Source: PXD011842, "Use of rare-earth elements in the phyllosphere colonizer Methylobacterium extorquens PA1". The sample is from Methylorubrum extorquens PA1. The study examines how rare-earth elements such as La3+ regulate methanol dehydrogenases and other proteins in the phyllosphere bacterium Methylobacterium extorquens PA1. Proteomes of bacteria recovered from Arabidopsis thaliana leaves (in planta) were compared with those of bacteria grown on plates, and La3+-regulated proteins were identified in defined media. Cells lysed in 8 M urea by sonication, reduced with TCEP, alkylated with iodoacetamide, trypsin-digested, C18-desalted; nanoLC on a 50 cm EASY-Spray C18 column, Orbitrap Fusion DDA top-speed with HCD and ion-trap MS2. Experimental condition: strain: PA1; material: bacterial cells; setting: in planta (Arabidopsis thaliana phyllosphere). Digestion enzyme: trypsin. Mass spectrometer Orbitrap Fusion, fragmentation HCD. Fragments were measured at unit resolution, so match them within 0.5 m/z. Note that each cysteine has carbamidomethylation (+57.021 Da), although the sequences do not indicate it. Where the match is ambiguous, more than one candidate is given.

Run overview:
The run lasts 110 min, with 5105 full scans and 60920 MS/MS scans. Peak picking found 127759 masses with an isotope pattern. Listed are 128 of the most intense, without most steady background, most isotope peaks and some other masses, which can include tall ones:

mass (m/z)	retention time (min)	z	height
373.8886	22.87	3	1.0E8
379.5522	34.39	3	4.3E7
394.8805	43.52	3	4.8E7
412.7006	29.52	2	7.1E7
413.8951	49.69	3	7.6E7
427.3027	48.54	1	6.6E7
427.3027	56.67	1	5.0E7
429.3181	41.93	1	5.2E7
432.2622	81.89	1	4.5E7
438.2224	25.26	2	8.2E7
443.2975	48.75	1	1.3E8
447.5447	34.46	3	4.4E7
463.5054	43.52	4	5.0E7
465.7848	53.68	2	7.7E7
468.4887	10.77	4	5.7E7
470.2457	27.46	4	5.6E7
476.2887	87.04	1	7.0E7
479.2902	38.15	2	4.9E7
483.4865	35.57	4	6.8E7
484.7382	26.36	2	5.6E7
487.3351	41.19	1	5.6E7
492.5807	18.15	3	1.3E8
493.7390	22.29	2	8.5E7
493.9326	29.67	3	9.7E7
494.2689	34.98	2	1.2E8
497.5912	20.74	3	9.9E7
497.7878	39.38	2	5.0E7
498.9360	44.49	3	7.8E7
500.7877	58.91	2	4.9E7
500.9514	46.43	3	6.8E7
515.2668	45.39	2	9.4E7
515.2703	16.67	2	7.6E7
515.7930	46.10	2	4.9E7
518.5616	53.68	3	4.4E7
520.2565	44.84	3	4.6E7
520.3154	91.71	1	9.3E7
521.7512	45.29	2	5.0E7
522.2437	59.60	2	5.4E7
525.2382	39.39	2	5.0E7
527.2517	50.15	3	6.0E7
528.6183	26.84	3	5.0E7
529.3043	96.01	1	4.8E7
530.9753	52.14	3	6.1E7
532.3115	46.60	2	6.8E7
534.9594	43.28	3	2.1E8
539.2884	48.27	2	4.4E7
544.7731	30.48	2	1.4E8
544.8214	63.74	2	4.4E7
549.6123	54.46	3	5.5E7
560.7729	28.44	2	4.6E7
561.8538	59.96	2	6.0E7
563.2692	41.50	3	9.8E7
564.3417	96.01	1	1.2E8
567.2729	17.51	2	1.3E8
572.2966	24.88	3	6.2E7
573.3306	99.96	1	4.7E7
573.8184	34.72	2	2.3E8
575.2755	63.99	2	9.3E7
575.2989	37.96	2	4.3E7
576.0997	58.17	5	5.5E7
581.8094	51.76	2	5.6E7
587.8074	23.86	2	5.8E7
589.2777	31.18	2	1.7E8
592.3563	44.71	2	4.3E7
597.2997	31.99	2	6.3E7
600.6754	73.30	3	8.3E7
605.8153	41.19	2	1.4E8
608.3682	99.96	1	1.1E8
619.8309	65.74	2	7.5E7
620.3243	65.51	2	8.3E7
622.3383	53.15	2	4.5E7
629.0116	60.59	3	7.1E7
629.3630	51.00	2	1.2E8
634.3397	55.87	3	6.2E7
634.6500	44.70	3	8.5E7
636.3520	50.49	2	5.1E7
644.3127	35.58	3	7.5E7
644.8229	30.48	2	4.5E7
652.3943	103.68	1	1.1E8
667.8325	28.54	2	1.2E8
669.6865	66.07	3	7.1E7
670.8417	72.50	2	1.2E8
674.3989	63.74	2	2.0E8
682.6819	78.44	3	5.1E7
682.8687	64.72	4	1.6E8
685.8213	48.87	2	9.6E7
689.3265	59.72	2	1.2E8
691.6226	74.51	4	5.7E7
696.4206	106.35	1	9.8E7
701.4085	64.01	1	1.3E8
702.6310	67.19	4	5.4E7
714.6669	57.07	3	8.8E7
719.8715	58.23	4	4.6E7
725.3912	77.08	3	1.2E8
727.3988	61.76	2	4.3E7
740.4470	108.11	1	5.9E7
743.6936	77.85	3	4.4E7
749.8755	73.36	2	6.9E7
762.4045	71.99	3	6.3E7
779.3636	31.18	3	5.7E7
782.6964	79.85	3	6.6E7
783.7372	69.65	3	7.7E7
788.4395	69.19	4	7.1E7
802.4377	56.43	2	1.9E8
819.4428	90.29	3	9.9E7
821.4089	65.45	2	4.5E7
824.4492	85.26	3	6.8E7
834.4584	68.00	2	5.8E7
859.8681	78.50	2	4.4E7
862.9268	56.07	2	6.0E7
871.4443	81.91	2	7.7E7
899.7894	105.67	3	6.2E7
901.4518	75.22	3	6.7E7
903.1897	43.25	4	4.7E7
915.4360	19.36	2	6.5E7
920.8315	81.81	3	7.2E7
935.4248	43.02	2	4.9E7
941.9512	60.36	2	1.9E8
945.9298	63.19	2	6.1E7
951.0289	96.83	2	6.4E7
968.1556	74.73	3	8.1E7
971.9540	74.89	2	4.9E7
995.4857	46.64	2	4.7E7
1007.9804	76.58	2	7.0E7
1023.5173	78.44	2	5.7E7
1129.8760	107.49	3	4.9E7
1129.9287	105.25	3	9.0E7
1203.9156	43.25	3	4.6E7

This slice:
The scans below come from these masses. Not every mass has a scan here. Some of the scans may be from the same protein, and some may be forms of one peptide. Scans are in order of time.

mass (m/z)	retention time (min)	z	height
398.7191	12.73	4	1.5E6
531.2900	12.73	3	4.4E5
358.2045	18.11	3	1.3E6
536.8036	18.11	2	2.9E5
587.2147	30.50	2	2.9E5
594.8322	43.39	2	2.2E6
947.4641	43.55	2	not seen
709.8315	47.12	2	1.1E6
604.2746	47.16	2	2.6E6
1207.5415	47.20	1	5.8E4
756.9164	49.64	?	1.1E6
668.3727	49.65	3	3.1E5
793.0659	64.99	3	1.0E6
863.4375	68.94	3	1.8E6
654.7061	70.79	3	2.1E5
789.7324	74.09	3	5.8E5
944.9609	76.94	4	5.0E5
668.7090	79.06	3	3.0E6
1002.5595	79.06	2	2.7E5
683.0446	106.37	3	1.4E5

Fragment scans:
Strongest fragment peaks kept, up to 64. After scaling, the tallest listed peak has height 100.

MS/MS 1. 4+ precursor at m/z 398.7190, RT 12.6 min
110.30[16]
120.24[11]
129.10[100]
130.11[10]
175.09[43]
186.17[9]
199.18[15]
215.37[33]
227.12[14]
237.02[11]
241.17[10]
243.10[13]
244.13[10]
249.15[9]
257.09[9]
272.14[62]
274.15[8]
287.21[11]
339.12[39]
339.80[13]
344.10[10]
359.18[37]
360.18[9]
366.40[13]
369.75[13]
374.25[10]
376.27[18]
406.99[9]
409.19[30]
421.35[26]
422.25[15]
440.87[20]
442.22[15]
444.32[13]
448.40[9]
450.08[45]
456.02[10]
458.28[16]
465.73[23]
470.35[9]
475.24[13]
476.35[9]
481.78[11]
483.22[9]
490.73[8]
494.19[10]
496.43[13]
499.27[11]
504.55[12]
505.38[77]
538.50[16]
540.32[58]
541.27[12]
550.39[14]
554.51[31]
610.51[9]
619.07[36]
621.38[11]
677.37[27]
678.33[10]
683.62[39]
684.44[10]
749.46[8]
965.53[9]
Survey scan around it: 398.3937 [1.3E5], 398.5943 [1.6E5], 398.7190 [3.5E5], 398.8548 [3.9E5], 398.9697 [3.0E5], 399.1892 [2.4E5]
Likeliest peptide: IIEEVKEGRHEPR
Chance of being right: 0.99
Ion assignments:
110.30[16] (?)
120.24[11] (?)
129.10[100] (?)
130.11[10] (?)
175.09[43] (y1)
186.17[9] (?)
199.18[15] (a2)
215.37[33] (?)
227.12[14] (b2)
237.02[11] (?)
241.17[10] (?)
243.10[13] (?)
244.13[10] (?)
249.15[9] (?)
257.09[9] (?)
272.14[62] (y2)
274.15[8] (?)
287.21[11] (?)
339.12[39] (?)
339.80[13] (?)
344.10[10] (?)
359.18[37] (?)
360.18[9] (?)
366.40[13] (?)
369.75[13] (?)
374.25[10] (?)
376.27[18] (y6(2+))
406.99[9] (?)
409.19[30] (?)
421.35[26] (b7(2+))
422.25[15] (?)
440.87[20] (y7(2+) or b8-H2O(2+))
442.22[15] (?)
444.32[13] (?)
448.40[9] (?)
450.08[45] (b8(2+))
456.02[10] (?)
458.28[16] (?)
465.73[23] (?)
470.35[9] (?)
475.24[13] (?)
476.35[9] (?)
481.78[11] (?)
483.22[9] (?)
490.73[8] (?)
494.19[10] (?)
496.43[13] (?)
499.27[11] (?)
504.55[12] (?)
505.38[77] (?)
538.50[16] (?)
540.32[58] (?)
541.27[12] (?)
550.39[14] (?)
554.51[31] (y9(2+))
610.51[9] (?)
619.07[36] (y10(2+))
621.38[11] (?)
677.37[27] (y5-NH3)
678.33[10] (y5-NH3+i)
683.62[39] (y11(2+))
684.44[10] (?)
749.46[8] (?)
965.53[9] (?)

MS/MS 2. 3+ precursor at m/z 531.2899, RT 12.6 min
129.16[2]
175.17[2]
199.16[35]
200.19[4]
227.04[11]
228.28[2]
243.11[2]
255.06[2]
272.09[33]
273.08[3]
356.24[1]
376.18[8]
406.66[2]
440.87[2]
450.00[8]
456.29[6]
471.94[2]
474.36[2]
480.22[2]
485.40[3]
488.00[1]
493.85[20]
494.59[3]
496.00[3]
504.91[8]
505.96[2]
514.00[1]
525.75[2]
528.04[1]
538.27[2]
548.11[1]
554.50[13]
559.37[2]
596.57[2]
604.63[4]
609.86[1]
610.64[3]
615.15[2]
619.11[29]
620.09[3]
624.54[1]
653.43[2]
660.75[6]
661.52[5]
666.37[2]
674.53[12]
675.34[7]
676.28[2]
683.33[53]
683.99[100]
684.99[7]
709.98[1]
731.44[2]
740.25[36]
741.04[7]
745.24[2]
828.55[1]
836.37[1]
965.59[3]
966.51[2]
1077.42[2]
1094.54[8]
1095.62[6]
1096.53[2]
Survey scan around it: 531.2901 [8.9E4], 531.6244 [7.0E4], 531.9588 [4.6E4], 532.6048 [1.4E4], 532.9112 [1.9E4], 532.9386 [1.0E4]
The same neutral mass as scan 1, in a different charge state and at about the same time. Shared peaks include that scan's b2, y2, y6(2+), y9(2+), y10(2+) and y11(2+).
Likeliest peptide: IIEEVKEGRHEPR
Chance of being right: 0.99
Ion assignments:
129.16[2] (?)
175.17[2] (?)
199.16[35] (a2)
200.19[4] (?)
227.04[11] (b2)
228.28[2] (?)
243.11[2] (?)
255.06[2] (y2-NH3)
272.09[33] (y2)
273.08[3] (?)
356.24[1] (?)
376.18[8] (y6(2+))
406.66[2] (?)
440.87[2] (?)
450.00[8] (?)
456.29[6] (?)
471.94[2] (?)
474.36[2] (?)
480.22[2] (?)
485.40[3] (b4)
488.00[1] (?)
493.85[20] (y12(3+))
494.59[3] (?)
496.00[3] (?)
504.91[8] (y8(2+))
505.96[2] (?)
514.00[1] (?)
525.75[2] (?)
528.04[1] (?)
538.27[2] (?)
548.11[1] (?)
554.50[13] (y9(2+))
559.37[2] (?)
596.57[2] (b10(2+))
604.63[4] (?)
609.86[1] (?)
610.64[3] (?)
615.15[2] (?)
619.11[29] (y10(2+))
620.09[3] (?)
624.54[1] (?)
653.43[2] (?)
660.75[6] (b11(2+))
661.52[5] (?)
666.37[2] (?)
674.53[12] (y11-H2O(2+))
675.34[7] (?)
676.28[2] (?)
683.33[53] (y11(2+))
683.99[100] (?)
684.99[7] (?)
709.98[1] (?)
731.44[2] (?)
740.25[36] (y12(2+))
741.04[7] (?)
745.24[2] (?)
828.55[1] (?)
836.37[1] (?)
965.59[3] (?)
966.51[2] (?)
1077.42[2] (?)
1094.54[8] (?)
1095.62[6] (?)
1096.53[2] (?)

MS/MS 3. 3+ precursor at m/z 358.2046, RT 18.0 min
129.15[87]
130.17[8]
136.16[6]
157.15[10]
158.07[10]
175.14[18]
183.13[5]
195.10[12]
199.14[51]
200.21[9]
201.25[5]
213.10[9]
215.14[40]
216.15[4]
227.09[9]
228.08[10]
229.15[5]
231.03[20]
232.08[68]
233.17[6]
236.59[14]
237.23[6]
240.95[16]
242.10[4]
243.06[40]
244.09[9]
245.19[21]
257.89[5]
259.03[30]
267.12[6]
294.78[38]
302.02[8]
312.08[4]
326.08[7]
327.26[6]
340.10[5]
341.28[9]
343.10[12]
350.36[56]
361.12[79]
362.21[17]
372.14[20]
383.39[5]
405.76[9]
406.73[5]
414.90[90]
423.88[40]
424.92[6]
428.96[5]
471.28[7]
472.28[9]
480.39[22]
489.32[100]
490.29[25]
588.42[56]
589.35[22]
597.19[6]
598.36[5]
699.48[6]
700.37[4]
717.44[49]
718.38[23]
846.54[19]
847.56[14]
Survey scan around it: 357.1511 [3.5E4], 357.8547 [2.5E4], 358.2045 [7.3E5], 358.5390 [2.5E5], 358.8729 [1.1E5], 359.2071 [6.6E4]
Relative to scan 1, the neutral mass is about 519.25 Da lighter. Shared peaks include that scan's b2 and y1. Shifted by that mass, divided by the ion's charge: that scan's y9(2+) to 294.78 (y5(2+) here), y11(2+) to 423.88 (y7(2+) here).
Likeliest peptide: IIEEVKEGR
Chance of being right: 0.99
Ion assignments:
129.15[87] (?)
130.17[8] (?)
136.16[6] (?)
157.15[10] (y1-H2O)
158.07[10] (?)
175.14[18] (y1)
183.13[5] (?)
195.10[12] (?)
199.14[51] (a2)
200.21[9] (?)
201.25[5] (?)
213.10[9] (?)
215.14[40] (y2-NH3)
216.15[4] (?)
227.09[9] (b2)
228.08[10] (?)
229.15[5] (?)
231.03[20] (?)
232.08[68] (y2)
233.17[6] (?)
236.59[14] (?)
237.23[6] (?)
240.95[16] (?)
242.10[4] (?)
243.06[40] (b4(2+))
244.09[9] (?)
245.19[21] (y4(2+))
257.89[5] (?)
259.03[30] (?)
267.12[6] (?)
294.78[38] (y5(2+))
302.02[8] (?)
312.08[4] (?)
326.08[7] (?)
327.26[6] (?)
340.10[5] (?)
341.28[9] (?)
343.10[12] (?)
350.36[56] (?)
361.12[79] (y3)
362.21[17] (y3+i)
372.14[20] (?)
383.39[5] (?)
405.76[9] (?)
406.73[5] (?)
414.90[90] (?)
423.88[40] (y7(2+))
424.92[6] (?)
428.96[5] (?)
471.28[7] (?)
472.28[9] (?)
480.39[22] (y8(2+))
489.32[100] (y4)
490.29[25] (y4+i)
588.42[56] (y5)
589.35[22] (y5+i)
597.19[6] (?)
598.36[5] (?)
699.48[6] (?)
700.37[4] (?)
717.44[49] (y6)
718.38[23] (y6+i)
846.54[19] (y7)
847.56[14] (?)

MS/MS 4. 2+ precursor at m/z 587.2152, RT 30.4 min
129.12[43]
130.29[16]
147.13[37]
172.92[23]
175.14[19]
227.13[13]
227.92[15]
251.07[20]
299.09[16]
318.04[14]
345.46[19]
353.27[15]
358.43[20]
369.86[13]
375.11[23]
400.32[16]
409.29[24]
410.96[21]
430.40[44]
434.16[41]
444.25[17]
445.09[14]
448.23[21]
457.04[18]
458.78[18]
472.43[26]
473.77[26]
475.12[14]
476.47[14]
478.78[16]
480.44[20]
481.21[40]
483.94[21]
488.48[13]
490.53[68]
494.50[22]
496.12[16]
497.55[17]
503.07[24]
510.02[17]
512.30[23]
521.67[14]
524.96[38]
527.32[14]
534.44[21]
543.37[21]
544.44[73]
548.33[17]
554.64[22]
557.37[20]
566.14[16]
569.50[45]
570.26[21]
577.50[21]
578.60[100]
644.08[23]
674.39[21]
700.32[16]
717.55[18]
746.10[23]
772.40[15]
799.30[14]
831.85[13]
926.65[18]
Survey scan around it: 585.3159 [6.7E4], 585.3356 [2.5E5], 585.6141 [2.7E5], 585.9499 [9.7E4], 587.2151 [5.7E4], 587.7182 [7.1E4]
Likeliest peptide: no reliable match

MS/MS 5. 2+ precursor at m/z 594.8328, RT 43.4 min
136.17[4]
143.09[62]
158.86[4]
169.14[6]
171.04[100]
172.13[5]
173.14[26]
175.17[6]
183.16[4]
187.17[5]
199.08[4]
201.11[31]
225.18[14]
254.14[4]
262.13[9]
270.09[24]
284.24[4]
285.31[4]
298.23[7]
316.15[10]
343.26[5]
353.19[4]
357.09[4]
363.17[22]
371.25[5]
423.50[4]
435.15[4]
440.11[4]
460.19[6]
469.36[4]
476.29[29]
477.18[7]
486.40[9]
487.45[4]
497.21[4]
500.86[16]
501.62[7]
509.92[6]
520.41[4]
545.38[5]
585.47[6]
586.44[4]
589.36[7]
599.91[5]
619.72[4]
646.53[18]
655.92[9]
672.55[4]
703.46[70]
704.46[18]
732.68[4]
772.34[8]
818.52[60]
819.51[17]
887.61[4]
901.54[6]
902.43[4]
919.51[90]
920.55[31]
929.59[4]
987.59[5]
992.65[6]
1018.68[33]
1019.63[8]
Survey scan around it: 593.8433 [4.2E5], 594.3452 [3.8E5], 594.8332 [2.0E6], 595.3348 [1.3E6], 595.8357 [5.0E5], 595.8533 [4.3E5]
Likeliest peptide: AVVTDGGIITSR
Chance of being right: 0.99
Ion assignments:
136.17[4] (?)
143.09[62] (a2)
158.86[4] (?)
169.14[6] (?)
171.04[100] (b2)
172.13[5] (?)
173.14[26] (?)
175.17[6] (y1)
183.16[4] (?)
187.17[5] (?)
199.08[4] (?)
201.11[31] (?)
225.18[14] (?)
254.14[4] (?)
262.13[9] (y2)
270.09[24] (b3)
284.24[4] (?)
285.31[4] (?)
298.23[7] (?)
316.15[10] (?)
343.26[5] (?)
353.19[4] (b4-H2O)
357.09[4] (?)
363.17[22] (y3)
371.25[5] (b4)
423.50[4] (?)
435.15[4] (?)
440.11[4] (?)
460.19[6] (?)
469.36[4] (?)
476.29[29] (y4)
477.18[7] (y4+i)
486.40[9] (b5)
487.45[4] (?)
497.21[4] (?)
500.86[16] (y10-H2O(2+))
501.62[7] (?)
509.92[6] (y10(2+))
520.41[4] (?)
545.38[5] (?)
585.47[6] (?)
586.44[4] (?)
589.36[7] (y5)
599.91[5] (?)
619.72[4] (?)
646.53[18] (y6)
655.92[9] (?)
672.55[4] (?)
703.46[70] (y7)
704.46[18] (y7+i)
732.68[4] (?)
772.34[8] (?)
818.52[60] (y8)
819.51[17] (y8+i)
887.61[4] (?)
901.54[6] (y9-H2O)
902.43[4] (?)
919.51[90] (y9)
920.55[31] (y9+i)
929.59[4] (?)
987.59[5] (?)
992.65[6] (?)
1018.68[33] (y10)
1019.63[8] (y10+i)

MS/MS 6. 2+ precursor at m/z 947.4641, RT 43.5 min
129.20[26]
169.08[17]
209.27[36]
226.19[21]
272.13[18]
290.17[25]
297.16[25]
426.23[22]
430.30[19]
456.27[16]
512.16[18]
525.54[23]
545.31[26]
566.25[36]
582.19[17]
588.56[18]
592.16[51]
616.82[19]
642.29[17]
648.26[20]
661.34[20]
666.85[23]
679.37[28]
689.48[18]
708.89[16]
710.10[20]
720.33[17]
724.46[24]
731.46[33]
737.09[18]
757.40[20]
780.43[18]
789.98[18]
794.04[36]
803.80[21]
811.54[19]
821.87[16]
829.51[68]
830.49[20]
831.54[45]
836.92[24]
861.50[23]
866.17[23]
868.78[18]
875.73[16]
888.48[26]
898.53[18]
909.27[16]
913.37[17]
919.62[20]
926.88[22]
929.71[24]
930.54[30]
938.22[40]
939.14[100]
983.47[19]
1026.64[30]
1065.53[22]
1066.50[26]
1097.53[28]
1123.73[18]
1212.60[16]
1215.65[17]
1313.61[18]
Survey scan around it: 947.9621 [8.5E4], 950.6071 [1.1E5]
Likeliest peptide: HAVEELGTLDPQAGEEAK
Chance of being right: 0.90
Ion assignments:
129.20[26] (y1-H2O)
169.08[17] (?)
209.27[36] (b2)
226.19[21] (?)
272.13[18] (?)
290.17[25] (b3-H2O)
297.16[25] (?)
426.23[22] (?)
430.30[19] (?)
456.27[16] (?)
512.16[18] (?)
525.54[23] (?)
545.31[26] (?)
566.25[36] (b5)
582.19[17] (?)
588.56[18] (?)
592.16[51] (?)
616.82[19] (?)
642.29[17] (?)
648.26[20] (?)
661.34[20] (b6-H2O)
666.85[23] (?)
679.37[28] (b6)
689.48[18] (?)
708.89[16] (?)
710.10[20] (?)
720.33[17] (?)
724.46[24] (?)
731.46[33] (?)
737.09[18] (?)
757.40[20] (?)
780.43[18] (?)
789.98[18] (?)
794.04[36] (y15(2+))
803.80[21] (?)
811.54[19] (?)
821.87[16] (?)
829.51[68] (y8)
830.49[20] (y8+i)
831.54[45] (?)
836.92[24] (?)
861.50[23] (?)
866.17[23] (?)
868.78[18] (?)
875.73[16] (?)
888.48[26] (?)
898.53[18] (?)
909.27[16] (?)
913.37[17] (?)
919.62[20] (?)
926.88[22] (?)
929.71[24] (?)
930.54[30] (?)
938.22[40] (precursor-H2O(2+))
939.14[100] (?)
983.47[19] (?)
1026.64[30] (?)
1065.53[22] (b10)
1066.50[26] (?)
1097.53[28] (?)
1123.73[18] (?)
1212.60[16] (?)
1215.65[17] (y12)
1313.61[18] (?)

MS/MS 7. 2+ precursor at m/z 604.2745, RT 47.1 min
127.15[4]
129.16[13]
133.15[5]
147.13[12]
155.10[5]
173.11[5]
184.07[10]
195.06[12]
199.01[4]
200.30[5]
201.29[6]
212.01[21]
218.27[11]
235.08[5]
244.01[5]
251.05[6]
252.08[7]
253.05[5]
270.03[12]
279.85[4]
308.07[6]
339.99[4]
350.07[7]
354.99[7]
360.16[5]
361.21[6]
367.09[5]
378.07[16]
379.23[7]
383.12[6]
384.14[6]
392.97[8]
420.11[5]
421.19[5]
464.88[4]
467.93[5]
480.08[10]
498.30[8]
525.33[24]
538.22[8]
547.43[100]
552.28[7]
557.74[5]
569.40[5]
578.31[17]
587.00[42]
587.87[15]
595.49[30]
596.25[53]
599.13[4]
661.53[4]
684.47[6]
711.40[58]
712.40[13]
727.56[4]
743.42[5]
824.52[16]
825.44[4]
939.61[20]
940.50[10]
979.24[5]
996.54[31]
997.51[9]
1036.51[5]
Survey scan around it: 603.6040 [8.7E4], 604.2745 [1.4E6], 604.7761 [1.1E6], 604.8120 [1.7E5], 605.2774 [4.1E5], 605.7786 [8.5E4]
Likeliest peptide: NPGDLDAFCAK
Chance of being right: 0.99
Ion assignments:
127.15[4] (?)
129.16[13] (y1-H2O)
133.15[5] (?)
147.13[12] (y1)
155.10[5] (?)
173.11[5] (?)
184.07[10] (a2)
195.06[12] (b2-NH3)
199.01[4] (?)
200.30[5] (y2-H2O)
201.29[6] (y2-NH3)
212.01[21] (b2)
218.27[11] (y2)
235.08[5] (?)
244.01[5] (?)
251.05[6] (b3-H2O)
252.08[7] (b3-NH3)
253.05[5] (?)
270.03[12] (?)
279.85[4] (?)
308.07[6] (?)
339.99[4] (?)
350.07[7] (?)
354.99[7] (?)
360.16[5] (y3-H2O)
361.21[6] (y3-NH3)
367.09[5] (b4-NH3)
378.07[16] (y3)
379.23[7] (?)
383.12[6] (?)
384.14[6] (?)
392.97[8] (?)
420.11[5] (?)
421.19[5] (?)
464.88[4] (?)
467.93[5] (?)
480.08[10] (?)
498.30[8] (?)
525.33[24] (y4)
538.22[8] (?)
547.43[100] (y10(2+))
552.28[7] (?)
557.74[5] (?)
569.40[5] (?)
578.31[17] (y5-H2O)
587.00[42] (?)
587.87[15] (?)
595.49[30] (precursor-H2O(2+))
596.25[53] (y5)
599.13[4] (?)
661.53[4] (?)
684.47[6] (?)
711.40[58] (y6)
712.40[13] (y6+i)
727.56[4] (?)
743.42[5] (?)
824.52[16] (y7)
825.44[4] (y7+i)
939.61[20] (y8)
940.50[10] (y8+i)
979.24[5] (?)
996.54[31] (y9)
997.51[9] (y9+i)
1036.51[5] (?)

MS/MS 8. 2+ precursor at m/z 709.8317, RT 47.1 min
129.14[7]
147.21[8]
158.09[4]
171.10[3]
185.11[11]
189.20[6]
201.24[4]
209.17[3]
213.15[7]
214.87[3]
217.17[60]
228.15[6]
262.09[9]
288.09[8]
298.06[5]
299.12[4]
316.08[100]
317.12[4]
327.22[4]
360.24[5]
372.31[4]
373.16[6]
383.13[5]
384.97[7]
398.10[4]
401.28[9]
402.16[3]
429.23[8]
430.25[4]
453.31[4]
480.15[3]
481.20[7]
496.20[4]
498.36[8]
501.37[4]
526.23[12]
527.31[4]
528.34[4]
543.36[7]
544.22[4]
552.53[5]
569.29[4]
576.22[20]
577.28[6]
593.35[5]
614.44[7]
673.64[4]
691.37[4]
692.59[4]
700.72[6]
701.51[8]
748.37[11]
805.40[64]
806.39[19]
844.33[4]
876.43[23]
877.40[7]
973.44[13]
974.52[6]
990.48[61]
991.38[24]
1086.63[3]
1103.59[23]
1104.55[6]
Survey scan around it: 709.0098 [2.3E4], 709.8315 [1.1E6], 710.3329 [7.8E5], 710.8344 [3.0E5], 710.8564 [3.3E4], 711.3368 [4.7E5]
Likeliest peptide: TDVINAGGDWQDK
Chance of being right: 0.99
Ion assignments:
129.14[7] (y1-H2O)
147.21[8] (y1)
158.09[4] (?)
171.10[3] (?)
185.11[11] (?)
189.20[6] (a2)
201.24[4] (?)
209.17[3] (?)
213.15[7] (?)
214.87[3] (?)
217.17[60] (b2)
228.15[6] (?)
262.09[9] (y2)
288.09[8] (?)
298.06[5] (?)
299.12[4] (?)
316.08[100] (b3)
317.12[4] (?)
327.22[4] (?)
360.24[5] (?)
372.31[4] (y3-H2O)
373.16[6] (y3-NH3)
383.13[5] (?)
384.97[7] (?)
398.10[4] (?)
401.28[9] (a4)
402.16[3] (?)
429.23[8] (b4)
430.25[4] (?)
453.31[4] (?)
480.15[3] (?)
481.20[7] (?)
496.20[4] (?)
498.36[8] (?)
501.37[4] (?)
526.23[12] (b5-NH3)
527.31[4] (b5-NH3+i)
528.34[4] (?)
543.36[7] (b5)
544.22[4] (?)
552.53[5] (?)
569.29[4] (?)
576.22[20] (y4)
577.28[6] (y4+i)
593.35[5] (?)
614.44[7] (b6)
673.64[4] (?)
691.37[4] (y5)
692.59[4] (?)
700.72[6] (?)
701.51[8] (?)
748.37[11] (y6)
805.40[64] (y7)
806.39[19] (y7+i)
844.33[4] (?)
876.43[23] (y8)
877.40[7] (y8+i)
973.44[13] (y9-NH3)
974.52[6] (y9-NH3+i)
990.48[61] (y9)
991.38[24] (y9+i)
1086.63[3] (y10-NH3)
1103.59[23] (y10)
1104.55[6] (y10+i)

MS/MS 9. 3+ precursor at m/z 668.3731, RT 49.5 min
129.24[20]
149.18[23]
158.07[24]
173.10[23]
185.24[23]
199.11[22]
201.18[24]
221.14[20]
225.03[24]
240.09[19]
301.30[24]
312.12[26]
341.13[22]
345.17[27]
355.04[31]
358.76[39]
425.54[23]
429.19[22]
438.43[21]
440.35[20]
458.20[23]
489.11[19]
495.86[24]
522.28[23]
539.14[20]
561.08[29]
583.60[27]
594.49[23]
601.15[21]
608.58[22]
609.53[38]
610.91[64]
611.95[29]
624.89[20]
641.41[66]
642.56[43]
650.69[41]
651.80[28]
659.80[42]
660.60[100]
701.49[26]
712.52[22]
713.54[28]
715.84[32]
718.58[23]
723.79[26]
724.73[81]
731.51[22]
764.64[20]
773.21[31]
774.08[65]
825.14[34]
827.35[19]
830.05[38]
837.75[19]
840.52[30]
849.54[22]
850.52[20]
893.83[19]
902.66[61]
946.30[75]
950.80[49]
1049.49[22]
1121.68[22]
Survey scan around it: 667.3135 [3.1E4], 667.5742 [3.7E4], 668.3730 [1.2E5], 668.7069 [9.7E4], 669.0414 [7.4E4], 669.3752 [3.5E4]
Likeliest peptide: LSEQVQVVAVTHAPQVAAR
Chance of being right: 0.99
Ion assignments:
129.24[20] (?)
149.18[23] (?)
158.07[24] (y1-NH3)
173.10[23] (a2)
185.24[23] (?)
199.11[22] (?)
201.18[24] (b2)
221.14[20] (?)
225.03[24] (?)
240.09[19] (?)
301.30[24] (?)
312.12[26] (?)
341.13[22] (?)
345.17[27] (?)
355.04[31] (?)
358.76[39] (?)
425.54[23] (?)
429.19[22] (?)
438.43[21] (?)
440.35[20] (y13(3+) or b4-H2O)
458.20[23] (b4)
489.11[19] (?)
495.86[24] (?)
522.28[23] (?)
539.14[20] (?)
561.08[29] (y11(2+))
583.60[27] (?)
594.49[23] (?)
601.15[21] (?)
608.58[22] (?)
609.53[38] (?)
610.91[64] (?)
611.95[29] (?)
624.89[20] (?)
641.41[66] (y6)
642.56[43] (?)
650.69[41] (?)
651.80[28] (?)
659.80[42] (y13(2+))
660.60[100] (?)
701.49[26] (?)
712.52[22] (y7)
713.54[28] (?)
715.84[32] (?)
718.58[23] (?)
723.79[26] (y14(2+))
724.73[81] (?)
731.51[22] (?)
764.64[20] (?)
773.21[31] (y15(2+))
774.08[65] (?)
825.14[34] (?)
827.35[19] (?)
830.05[38] (?)
837.75[19] (y16(2+))
840.52[30] (?)
849.54[22] (y8)
850.52[20] (?)
893.83[19] (?)
902.66[61] (?)
946.30[75] (?)
950.80[49] (?)
1049.49[22] (y10)
1121.68[22] (?)

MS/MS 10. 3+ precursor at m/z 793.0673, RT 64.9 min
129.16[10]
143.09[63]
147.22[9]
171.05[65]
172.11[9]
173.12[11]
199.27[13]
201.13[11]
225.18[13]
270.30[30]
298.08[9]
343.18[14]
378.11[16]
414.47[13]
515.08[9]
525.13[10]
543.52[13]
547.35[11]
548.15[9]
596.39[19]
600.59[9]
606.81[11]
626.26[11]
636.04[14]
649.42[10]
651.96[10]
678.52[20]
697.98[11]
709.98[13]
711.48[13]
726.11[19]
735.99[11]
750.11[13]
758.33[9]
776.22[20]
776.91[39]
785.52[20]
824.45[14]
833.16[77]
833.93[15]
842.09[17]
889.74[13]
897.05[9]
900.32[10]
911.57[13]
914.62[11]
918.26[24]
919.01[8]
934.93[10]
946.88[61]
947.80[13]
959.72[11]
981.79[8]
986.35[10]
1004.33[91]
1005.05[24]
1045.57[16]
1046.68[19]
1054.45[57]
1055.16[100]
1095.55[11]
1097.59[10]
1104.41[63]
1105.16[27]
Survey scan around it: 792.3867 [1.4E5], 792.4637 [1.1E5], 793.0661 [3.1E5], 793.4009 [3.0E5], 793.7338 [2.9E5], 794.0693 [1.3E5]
Against scan 7, the neutral mass is about 1169.65 Da heavier. The peaks in common include that scan's y1, y3, y5, y6, y7 and y10(2+).
Likeliest peptide: AVVTDGGIITSRNPGDLDAFCAK
Chance of being right: 0.99
Ion assignments:
129.16[10] (y1-H2O)
143.09[63] (a2)
147.22[9] (y1)
171.05[65] (b2)
172.11[9] (?)
173.12[11] (?)
199.27[13] (?)
201.13[11] (y2-NH3)
225.18[13] (?)
270.30[30] (b3)
298.08[9] (?)
343.18[14] (?)
378.11[16] (y3)
414.47[13] (?)
515.08[9] (?)
525.13[10] (?)
543.52[13] (b6)
547.35[11] (y10(2+))
548.15[9] (?)
596.39[19] (y5)
600.59[9] (?)
606.81[11] (?)
626.26[11] (?)
636.04[14] (?)
649.42[10] (?)
651.96[10] (?)
678.52[20] (?)
697.98[11] (?)
709.98[13] (?)
711.48[13] (y6)
726.11[19] (y13(2+))
735.99[11] (?)
750.11[13] (?)
758.33[9] (?)
776.22[20] (?)
776.91[39] (?)
785.52[20] (?)
824.45[14] (y7)
833.16[77] (y15(2+))
833.93[15] (?)
842.09[17] (?)
889.74[13] (y16(2+))
897.05[9] (?)
900.32[10] (?)
911.57[13] (?)
914.62[11] (?)
918.26[24] (y17(2+) or b19-H2O(2+))
919.01[8] (?)
934.93[10] (?)
946.88[61] (y18(2+))
947.80[13] (?)
959.72[11] (?)
981.79[8] (?)
986.35[10] (?)
1004.33[91] (y19(2+))
1005.05[24] (?)
1045.57[16] (?)
1046.68[19] (?)
1054.45[57] (y20(2+))
1055.16[100] (?)
1095.55[11] (?)
1097.59[10] (?)
1104.41[63] (y21(2+))
1105.16[27] (?)

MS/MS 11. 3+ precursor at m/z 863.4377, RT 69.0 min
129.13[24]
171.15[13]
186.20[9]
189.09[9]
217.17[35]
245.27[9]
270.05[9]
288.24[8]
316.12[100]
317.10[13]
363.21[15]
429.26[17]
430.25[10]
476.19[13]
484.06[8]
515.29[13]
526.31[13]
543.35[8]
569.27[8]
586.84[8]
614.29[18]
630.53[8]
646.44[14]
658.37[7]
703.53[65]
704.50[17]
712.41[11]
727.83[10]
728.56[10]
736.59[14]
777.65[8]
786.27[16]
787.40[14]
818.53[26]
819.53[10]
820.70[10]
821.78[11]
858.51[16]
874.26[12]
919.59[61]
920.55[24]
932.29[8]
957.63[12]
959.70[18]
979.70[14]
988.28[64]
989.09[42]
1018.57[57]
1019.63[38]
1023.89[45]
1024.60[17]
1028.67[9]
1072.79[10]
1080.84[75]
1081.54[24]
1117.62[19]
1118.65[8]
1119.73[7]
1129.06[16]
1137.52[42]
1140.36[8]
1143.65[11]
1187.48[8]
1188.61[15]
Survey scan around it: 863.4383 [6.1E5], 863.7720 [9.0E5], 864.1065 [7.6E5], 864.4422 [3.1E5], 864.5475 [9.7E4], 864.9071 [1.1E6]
Against scan 8, the neutral mass is about 1169.64 Da heavier. The peaks in common include that scan's b2, b3, b4, b5 and b6.
Likeliest peptide: TDVINAGGDWQDKAVVTDGGIITSR
Chance of being right: 0.99
Ion assignments:
129.13[24] (?)
171.15[13] (?)
186.20[9] (?)
189.09[9] (a2)
217.17[35] (b2)
245.27[9] (?)
270.05[9] (?)
288.24[8] (a3)
316.12[100] (b3)
317.10[13] (?)
363.21[15] (y3)
429.26[17] (b4)
430.25[10] (?)
476.19[13] (y4)
484.06[8] (?)
515.29[13] (?)
526.31[13] (b5-NH3)
543.35[8] (b5)
569.27[8] (?)
586.84[8] (?)
614.29[18] (b6)
630.53[8] (?)
646.44[14] (y6)
658.37[7] (?)
703.53[65] (y7)
704.50[17] (y7+i)
712.41[11] (?)
727.83[10] (?)
728.56[10] (b8)
736.59[14] (b14(2+))
777.65[8] (?)
786.27[16] (b15(2+))
787.40[14] (?)
818.53[26] (y8)
819.53[10] (y8+i)
820.70[10] (?)
821.78[11] (?)
858.51[16] (?)
874.26[12] (?)
919.59[61] (y9)
920.55[24] (y9+i)
932.29[8] (?)
957.63[12] (?)
959.70[18] (y18(2+))
979.70[14] (?)
988.28[64] (y19(2+))
989.09[42] (?)
1018.57[57] (y10)
1019.63[38] (y10+i)
1023.89[45] (y20(2+))
1024.60[17] (?)
1028.67[9] (?)
1072.79[10] (?)
1080.84[75] (y21(2+))
1081.54[24] (?)
1117.62[19] (y11)
1118.65[8] (y11+i)
1119.73[7] (?)
1129.06[16] (?)
1137.52[42] (y22(2+))
1140.36[8] (b11-NH3)
1143.65[11] (?)
1187.48[8] (?)
1188.61[15] (y12)

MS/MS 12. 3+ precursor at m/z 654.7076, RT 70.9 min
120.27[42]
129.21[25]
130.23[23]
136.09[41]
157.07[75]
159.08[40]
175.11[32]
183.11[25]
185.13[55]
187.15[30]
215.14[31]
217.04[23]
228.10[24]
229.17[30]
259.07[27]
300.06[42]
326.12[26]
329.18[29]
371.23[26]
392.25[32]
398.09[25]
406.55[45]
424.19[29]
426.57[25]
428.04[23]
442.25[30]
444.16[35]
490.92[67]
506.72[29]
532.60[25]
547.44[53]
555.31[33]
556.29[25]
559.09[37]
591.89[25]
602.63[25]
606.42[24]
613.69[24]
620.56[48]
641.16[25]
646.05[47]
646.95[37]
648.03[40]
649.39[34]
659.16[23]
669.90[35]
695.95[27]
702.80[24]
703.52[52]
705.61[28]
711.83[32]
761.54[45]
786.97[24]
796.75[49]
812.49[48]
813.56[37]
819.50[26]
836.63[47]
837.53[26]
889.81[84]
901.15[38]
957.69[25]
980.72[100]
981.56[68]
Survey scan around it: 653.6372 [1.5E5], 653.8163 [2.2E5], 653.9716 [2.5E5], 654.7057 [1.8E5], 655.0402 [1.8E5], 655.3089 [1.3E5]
Likeliest peptide: ALDAAVQAELPPLKLEGAR
Chance of being right: 0.99
Ion assignments:
120.27[42] (?)
129.21[25] (?)
130.23[23] (?)
136.09[41] (?)
157.07[75] (a2 or y1-H2O)
159.08[40] (?)
175.11[32] (y1)
183.11[25] (?)
185.13[55] (b2)
187.15[30] (?)
215.14[31] (?)
217.04[23] (?)
228.10[24] (y2-H2O)
229.17[30] (y2-NH3)
259.07[27] (?)
300.06[42] (b3)
326.12[26] (?)
329.18[29] (?)
371.23[26] (b4)
392.25[32] (?)
398.09[25] (?)
406.55[45] (?)
424.19[29] (b5-H2O)
426.57[25] (?)
428.04[23] (?)
442.25[30] (b5)
444.16[35] (?)
490.92[67] (y9(2+))
506.72[29] (?)
532.60[25] (?)
547.44[53] (y10(2+))
555.31[33] (y16(3+))
556.29[25] (?)
559.09[37] (?)
591.89[25] (?)
602.63[25] (?)
606.42[24] (?)
613.69[24] (?)
620.56[48] (?)
641.16[25] (?)
646.05[47] (?)
646.95[37] (?)
648.03[40] (?)
649.39[34] (?)
659.16[23] (?)
669.90[35] (?)
695.95[27] (?)
702.80[24] (?)
703.52[52] (?)
705.61[28] (?)
711.83[32] (y13(2+))
761.54[45] (?)
786.97[24] (?)
796.75[49] (y15(2+))
812.49[48] (?)
813.56[37] (?)
819.50[26] (?)
836.63[47] (?)
837.53[26] (?)
889.81[84] (y17(2+))
901.15[38] (?)
957.69[25] (?)
980.72[100] (y9)
981.56[68] (y9+i)

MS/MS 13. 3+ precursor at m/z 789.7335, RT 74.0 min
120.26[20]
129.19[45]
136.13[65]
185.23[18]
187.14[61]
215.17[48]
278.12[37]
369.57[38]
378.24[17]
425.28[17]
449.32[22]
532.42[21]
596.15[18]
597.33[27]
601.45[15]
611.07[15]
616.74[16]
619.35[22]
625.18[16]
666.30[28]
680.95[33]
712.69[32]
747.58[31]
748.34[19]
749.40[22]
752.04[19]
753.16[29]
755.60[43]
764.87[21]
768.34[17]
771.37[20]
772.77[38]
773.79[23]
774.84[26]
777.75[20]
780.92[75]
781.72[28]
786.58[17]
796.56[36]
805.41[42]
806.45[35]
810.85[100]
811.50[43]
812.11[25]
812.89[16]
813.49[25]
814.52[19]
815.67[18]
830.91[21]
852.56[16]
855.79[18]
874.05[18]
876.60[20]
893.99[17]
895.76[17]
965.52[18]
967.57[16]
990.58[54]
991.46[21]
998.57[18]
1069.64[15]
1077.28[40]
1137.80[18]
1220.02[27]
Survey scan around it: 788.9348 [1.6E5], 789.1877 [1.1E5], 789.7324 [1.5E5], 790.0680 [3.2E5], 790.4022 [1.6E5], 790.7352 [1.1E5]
Relative to scan 8, the neutral mass is about 948.53 Da heavier. Recurring here: scan 8's y7, y8 and y9.
Likeliest peptide: TLTSFASIKTDVINAGGDWQDK
Chance of being right: 0.90
Ion assignments:
120.26[20] (immonium F)
129.19[45] (y1-H2O)
136.13[65] (?)
185.23[18] (?)
187.14[61] (a2)
215.17[48] (b2)
278.12[37] (?)
369.57[38] (?)
378.24[17] (?)
425.28[17] (?)
449.32[22] (?)
532.42[21] (b5-H2O)
596.15[18] (?)
597.33[27] (?)
601.45[15] (?)
611.07[15] (?)
616.74[16] (?)
619.35[22] (?)
625.18[16] (?)
666.30[28] (?)
680.95[33] (?)
712.69[32] (?)
747.58[31] (?)
748.34[19] (?)
749.40[22] (?)
752.04[19] (?)
753.16[29] (?)
755.60[43] (?)
764.87[21] (?)
768.34[17] (?)
771.37[20] (?)
772.77[38] (?)
773.79[23] (?)
774.84[26] (?)
777.75[20] (?)
780.92[75] (?)
781.72[28] (?)
786.58[17] (?)
796.56[36] (?)
805.41[42] (y7)
806.45[35] (?)
810.85[100] (b16(2+))
811.50[43] (?)
812.11[25] (?)
812.89[16] (?)
813.49[25] (?)
814.52[19] (?)
815.67[18] (?)
830.91[21] (?)
852.56[16] (?)
855.79[18] (?)
874.05[18] (y16(2+))
876.60[20] (y8)
893.99[17] (?)
895.76[17] (?)
965.52[18] (?)
967.57[16] (?)
990.58[54] (y9)
991.46[21] (y9+i)
998.57[18] (?)
1069.64[15] (?)
1077.28[40] (y20(2+))
1137.80[18] (?)
1220.02[27] (?)

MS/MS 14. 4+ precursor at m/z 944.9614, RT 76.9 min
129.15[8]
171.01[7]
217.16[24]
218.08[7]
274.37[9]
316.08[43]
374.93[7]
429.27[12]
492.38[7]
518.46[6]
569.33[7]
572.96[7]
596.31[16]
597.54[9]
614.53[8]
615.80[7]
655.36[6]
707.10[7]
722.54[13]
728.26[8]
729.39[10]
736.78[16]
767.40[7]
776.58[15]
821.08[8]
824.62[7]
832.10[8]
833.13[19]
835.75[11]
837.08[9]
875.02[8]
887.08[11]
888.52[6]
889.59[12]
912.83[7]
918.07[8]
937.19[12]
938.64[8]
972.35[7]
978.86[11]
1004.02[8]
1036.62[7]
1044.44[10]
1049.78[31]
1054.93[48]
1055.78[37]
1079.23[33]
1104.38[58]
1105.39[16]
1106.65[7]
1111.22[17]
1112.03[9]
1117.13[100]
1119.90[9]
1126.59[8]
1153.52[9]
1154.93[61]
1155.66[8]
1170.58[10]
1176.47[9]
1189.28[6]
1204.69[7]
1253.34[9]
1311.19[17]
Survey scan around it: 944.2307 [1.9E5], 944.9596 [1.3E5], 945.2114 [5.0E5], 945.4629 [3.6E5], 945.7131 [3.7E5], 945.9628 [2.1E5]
Compared with scan 11, this peptide measures about 1188.53 Da heavier. Recurring here: that scan's b2, b3, b4, b6 and b8.
Likeliest peptide: TDVINAGGDWQDKAVVTDGGIITSRNPGDLDAFCAK
Chance of being right: 0.99
Ion assignments:
129.15[8] (y1-H2O)
171.01[7] (?)
217.16[24] (b2)
218.08[7] (?)
274.37[9] (?)
316.08[43] (b3)
374.93[7] (?)
429.27[12] (b4)
492.38[7] (?)
518.46[6] (?)
569.33[7] (?)
572.96[7] (?)
596.31[16] (y5)
597.54[9] (?)
614.53[8] (b6)
615.80[7] (?)
655.36[6] (?)
707.10[7] (?)
722.54[13] (?)
728.26[8] (b8)
729.39[10] (?)
736.78[16] (y21(3+) or b14(2+))
767.40[7] (?)
776.58[15] (y14(2+))
821.08[8] (?)
824.62[7] (?)
832.10[8] (?)
833.13[19] (y15(2+))
835.75[11] (b16(2+) or y24(3+))
837.08[9] (?)
875.02[8] (?)
887.08[11] (?)
888.52[6] (?)
889.59[12] (y16(2+) or b26-H2O(3+))
912.83[7] (?)
918.07[8] (y17(2+))
937.19[12] (?)
938.64[8] (?)
972.35[7] (b19(2+))
978.86[11] (y27(3+))
1004.02[8] (y19(2+))
1036.62[7] (?)
1044.44[10] (?)
1049.78[31] (?)
1054.93[48] (y20(2+))
1055.78[37] (?)
1079.23[33] (y31(3+))
1104.38[58] (y21(2+))
1105.39[16] (?)
1106.65[7] (?)
1111.22[17] (?)
1112.03[9] (?)
1117.13[100] (y32(3+))
1119.90[9] (?)
1126.59[8] (?)
1153.52[9] (y22(2+))
1154.93[61] (y33(3+))
1155.66[8] (?)
1170.58[10] (?)
1176.47[9] (?)
1189.28[6] (y23(2+))
1204.69[7] (?)
1253.34[9] (y24(2+))
1311.19[17] (?)

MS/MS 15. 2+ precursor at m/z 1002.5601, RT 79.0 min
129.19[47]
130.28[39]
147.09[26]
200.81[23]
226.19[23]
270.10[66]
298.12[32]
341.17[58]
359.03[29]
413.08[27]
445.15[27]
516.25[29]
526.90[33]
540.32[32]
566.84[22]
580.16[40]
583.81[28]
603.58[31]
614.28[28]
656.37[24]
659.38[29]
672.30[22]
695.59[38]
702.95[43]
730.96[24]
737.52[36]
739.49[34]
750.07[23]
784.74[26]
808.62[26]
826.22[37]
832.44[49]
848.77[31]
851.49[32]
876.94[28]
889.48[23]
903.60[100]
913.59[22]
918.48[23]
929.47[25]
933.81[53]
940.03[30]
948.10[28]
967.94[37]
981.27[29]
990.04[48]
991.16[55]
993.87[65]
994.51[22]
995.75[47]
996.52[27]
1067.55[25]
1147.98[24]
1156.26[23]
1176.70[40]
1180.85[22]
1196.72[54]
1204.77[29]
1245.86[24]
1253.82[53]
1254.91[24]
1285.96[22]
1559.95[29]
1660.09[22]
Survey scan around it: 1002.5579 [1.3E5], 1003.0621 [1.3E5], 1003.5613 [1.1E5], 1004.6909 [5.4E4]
Likeliest peptide: VVAAICHGPWLLIEAGAVK
Chance of being right: 0.99
Ion assignments:
129.19[47] (y1-H2O)
130.28[39] (?)
147.09[26] (y1)
200.81[23] (?)
226.19[23] (?)
270.10[66] (b3)
298.12[32] (?)
341.17[58] (b4)
359.03[29] (?)
413.08[27] (?)
445.15[27] (y5)
516.25[29] (?)
526.90[33] (?)
540.32[32] (?)
566.84[22] (?)
580.16[40] (?)
583.81[28] (?)
603.58[31] (?)
614.28[28] (b6)
656.37[24] (?)
659.38[29] (b12(2+))
672.30[22] (?)
695.59[38] (?)
702.95[43] (?)
730.96[24] (?)
737.52[36] (?)
739.49[34] (?)
750.07[23] (?)
784.74[26] (?)
808.62[26] (b8)
826.22[37] (?)
832.44[49] (y15(2+))
848.77[31] (?)
851.49[32] (?)
876.94[28] (?)
889.48[23] (?)
903.60[100] (y17(2+))
913.59[22] (y9)
918.48[23] (?)
929.47[25] (b18(2+))
933.81[53] (?)
940.03[30] (?)
948.10[28] (?)
967.94[37] (?)
981.27[29] (?)
990.04[48] (?)
991.16[55] (?)
993.87[65] (precursor-H2O(2+))
994.51[22] (?)
995.75[47] (?)
996.52[27] (?)
1067.55[25] (?)
1147.98[24] (?)
1156.26[23] (?)
1176.70[40] (?)
1180.85[22] (?)
1196.72[54] (y11)
1204.77[29] (b11)
1245.86[24] (?)
1253.82[53] (y12)
1254.91[24] (y12+i)
1285.96[22] (?)
1559.95[29] (b14)
1660.09[22] (?)

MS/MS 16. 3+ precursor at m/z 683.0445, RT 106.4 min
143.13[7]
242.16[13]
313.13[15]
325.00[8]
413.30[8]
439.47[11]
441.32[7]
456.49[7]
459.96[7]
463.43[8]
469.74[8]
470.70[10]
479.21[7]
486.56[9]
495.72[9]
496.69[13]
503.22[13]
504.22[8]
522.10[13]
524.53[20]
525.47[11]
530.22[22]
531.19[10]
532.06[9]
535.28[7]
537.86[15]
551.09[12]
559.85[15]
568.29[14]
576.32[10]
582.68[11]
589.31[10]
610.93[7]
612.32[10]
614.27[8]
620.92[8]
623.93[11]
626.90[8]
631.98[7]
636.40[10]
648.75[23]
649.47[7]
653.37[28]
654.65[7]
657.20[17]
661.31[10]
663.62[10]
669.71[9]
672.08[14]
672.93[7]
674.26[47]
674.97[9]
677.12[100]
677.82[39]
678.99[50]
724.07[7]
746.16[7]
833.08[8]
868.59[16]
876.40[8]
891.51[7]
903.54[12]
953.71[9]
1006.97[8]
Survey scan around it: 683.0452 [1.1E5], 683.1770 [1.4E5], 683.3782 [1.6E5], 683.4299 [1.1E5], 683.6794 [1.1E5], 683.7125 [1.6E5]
Likeliest peptide: no peptide assigned

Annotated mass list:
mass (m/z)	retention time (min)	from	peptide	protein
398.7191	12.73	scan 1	IIEEVKEGRHEPR	Type 1 glutamine amidotransferase (A0AAX3WKA5)
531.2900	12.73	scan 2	IIEEVKEGRHEPR	Type 1 glutamine amidotransferase (A0AAX3WKA5)
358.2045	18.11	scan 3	IIEEVKEGR	Type 1 glutamine amidotransferase (A0AAX3WKA5)
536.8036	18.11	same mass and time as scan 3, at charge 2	IIEEVKEGR	Type 1 glutamine amidotransferase (A0AAX3WKA5)
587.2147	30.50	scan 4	unknown	-
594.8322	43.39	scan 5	AVVTDGGIITSR	Type 1 glutamine amidotransferase (A0AAX3WKA5)
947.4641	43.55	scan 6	HAVEELGTLDPQAGEEAK	recN
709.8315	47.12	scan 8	TDVINAGGDWQDK	Type 1 glutamine amidotransferase (A0AAX3WKA5)
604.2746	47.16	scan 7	NPGDLDAFCAK	Type 1 glutamine amidotransferase (A0AAX3WKA5)
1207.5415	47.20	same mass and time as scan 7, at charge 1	NPGDLDAFCAK	Type 1 glutamine amidotransferase (A0AAX3WKA5)
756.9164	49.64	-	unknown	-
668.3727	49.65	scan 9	LSEQVQVVAVTHAPQVAAR	recN
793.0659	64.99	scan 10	AVVTDGGIITSRNPGDLDAFCAK	Type 1 glutamine amidotransferase (A0AAX3WKA5)
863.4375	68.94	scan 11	TDVINAGGDWQDKAVVTDGGIITSR	Type 1 glutamine amidotransferase (A0AAX3WKA5)
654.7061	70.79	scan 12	ALDAAVQAELPPLKLEGAR	recN
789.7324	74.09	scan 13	TLTSFASIKTDVINAGGDWQDK	Type 1 glutamine amidotransferase (A0AAX3WKA5)
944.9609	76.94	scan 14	TDVINAGGDWQDKAVVTDGGIITSRNPGDLDAFCAK	Type 1 glutamine amidotransferase (A0AAX3WKA5)
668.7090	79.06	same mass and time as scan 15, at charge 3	VVAAICHGPWLLIEAGAVK	Type 1 glutamine amidotransferase (A0AAX3WKA5)
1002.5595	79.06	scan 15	VVAAICHGPWLLIEAGAVK	Type 1 glutamine amidotransferase (A0AAX3WKA5)
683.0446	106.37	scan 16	unknown	-

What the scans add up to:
- Scans 1, 2, 3, 5, 7, 8, 10, 11, 13, 14 and 15: 10 peptides of Type 1 glutamine amidotransferase (KEC54_04405, A0AAX3WKA5, Methylorubrum extorquens). These scans cover residues 110-128 and 131-188 of its 192 residues.
- Scans 6, 9 and 12: 3 peptides of DNA repair protein RecN (recN, A0AAX3W9F3, Methylorubrum extorquens). These scans cover residues 192-209, 373-391 and 479-497 of its 566 residues.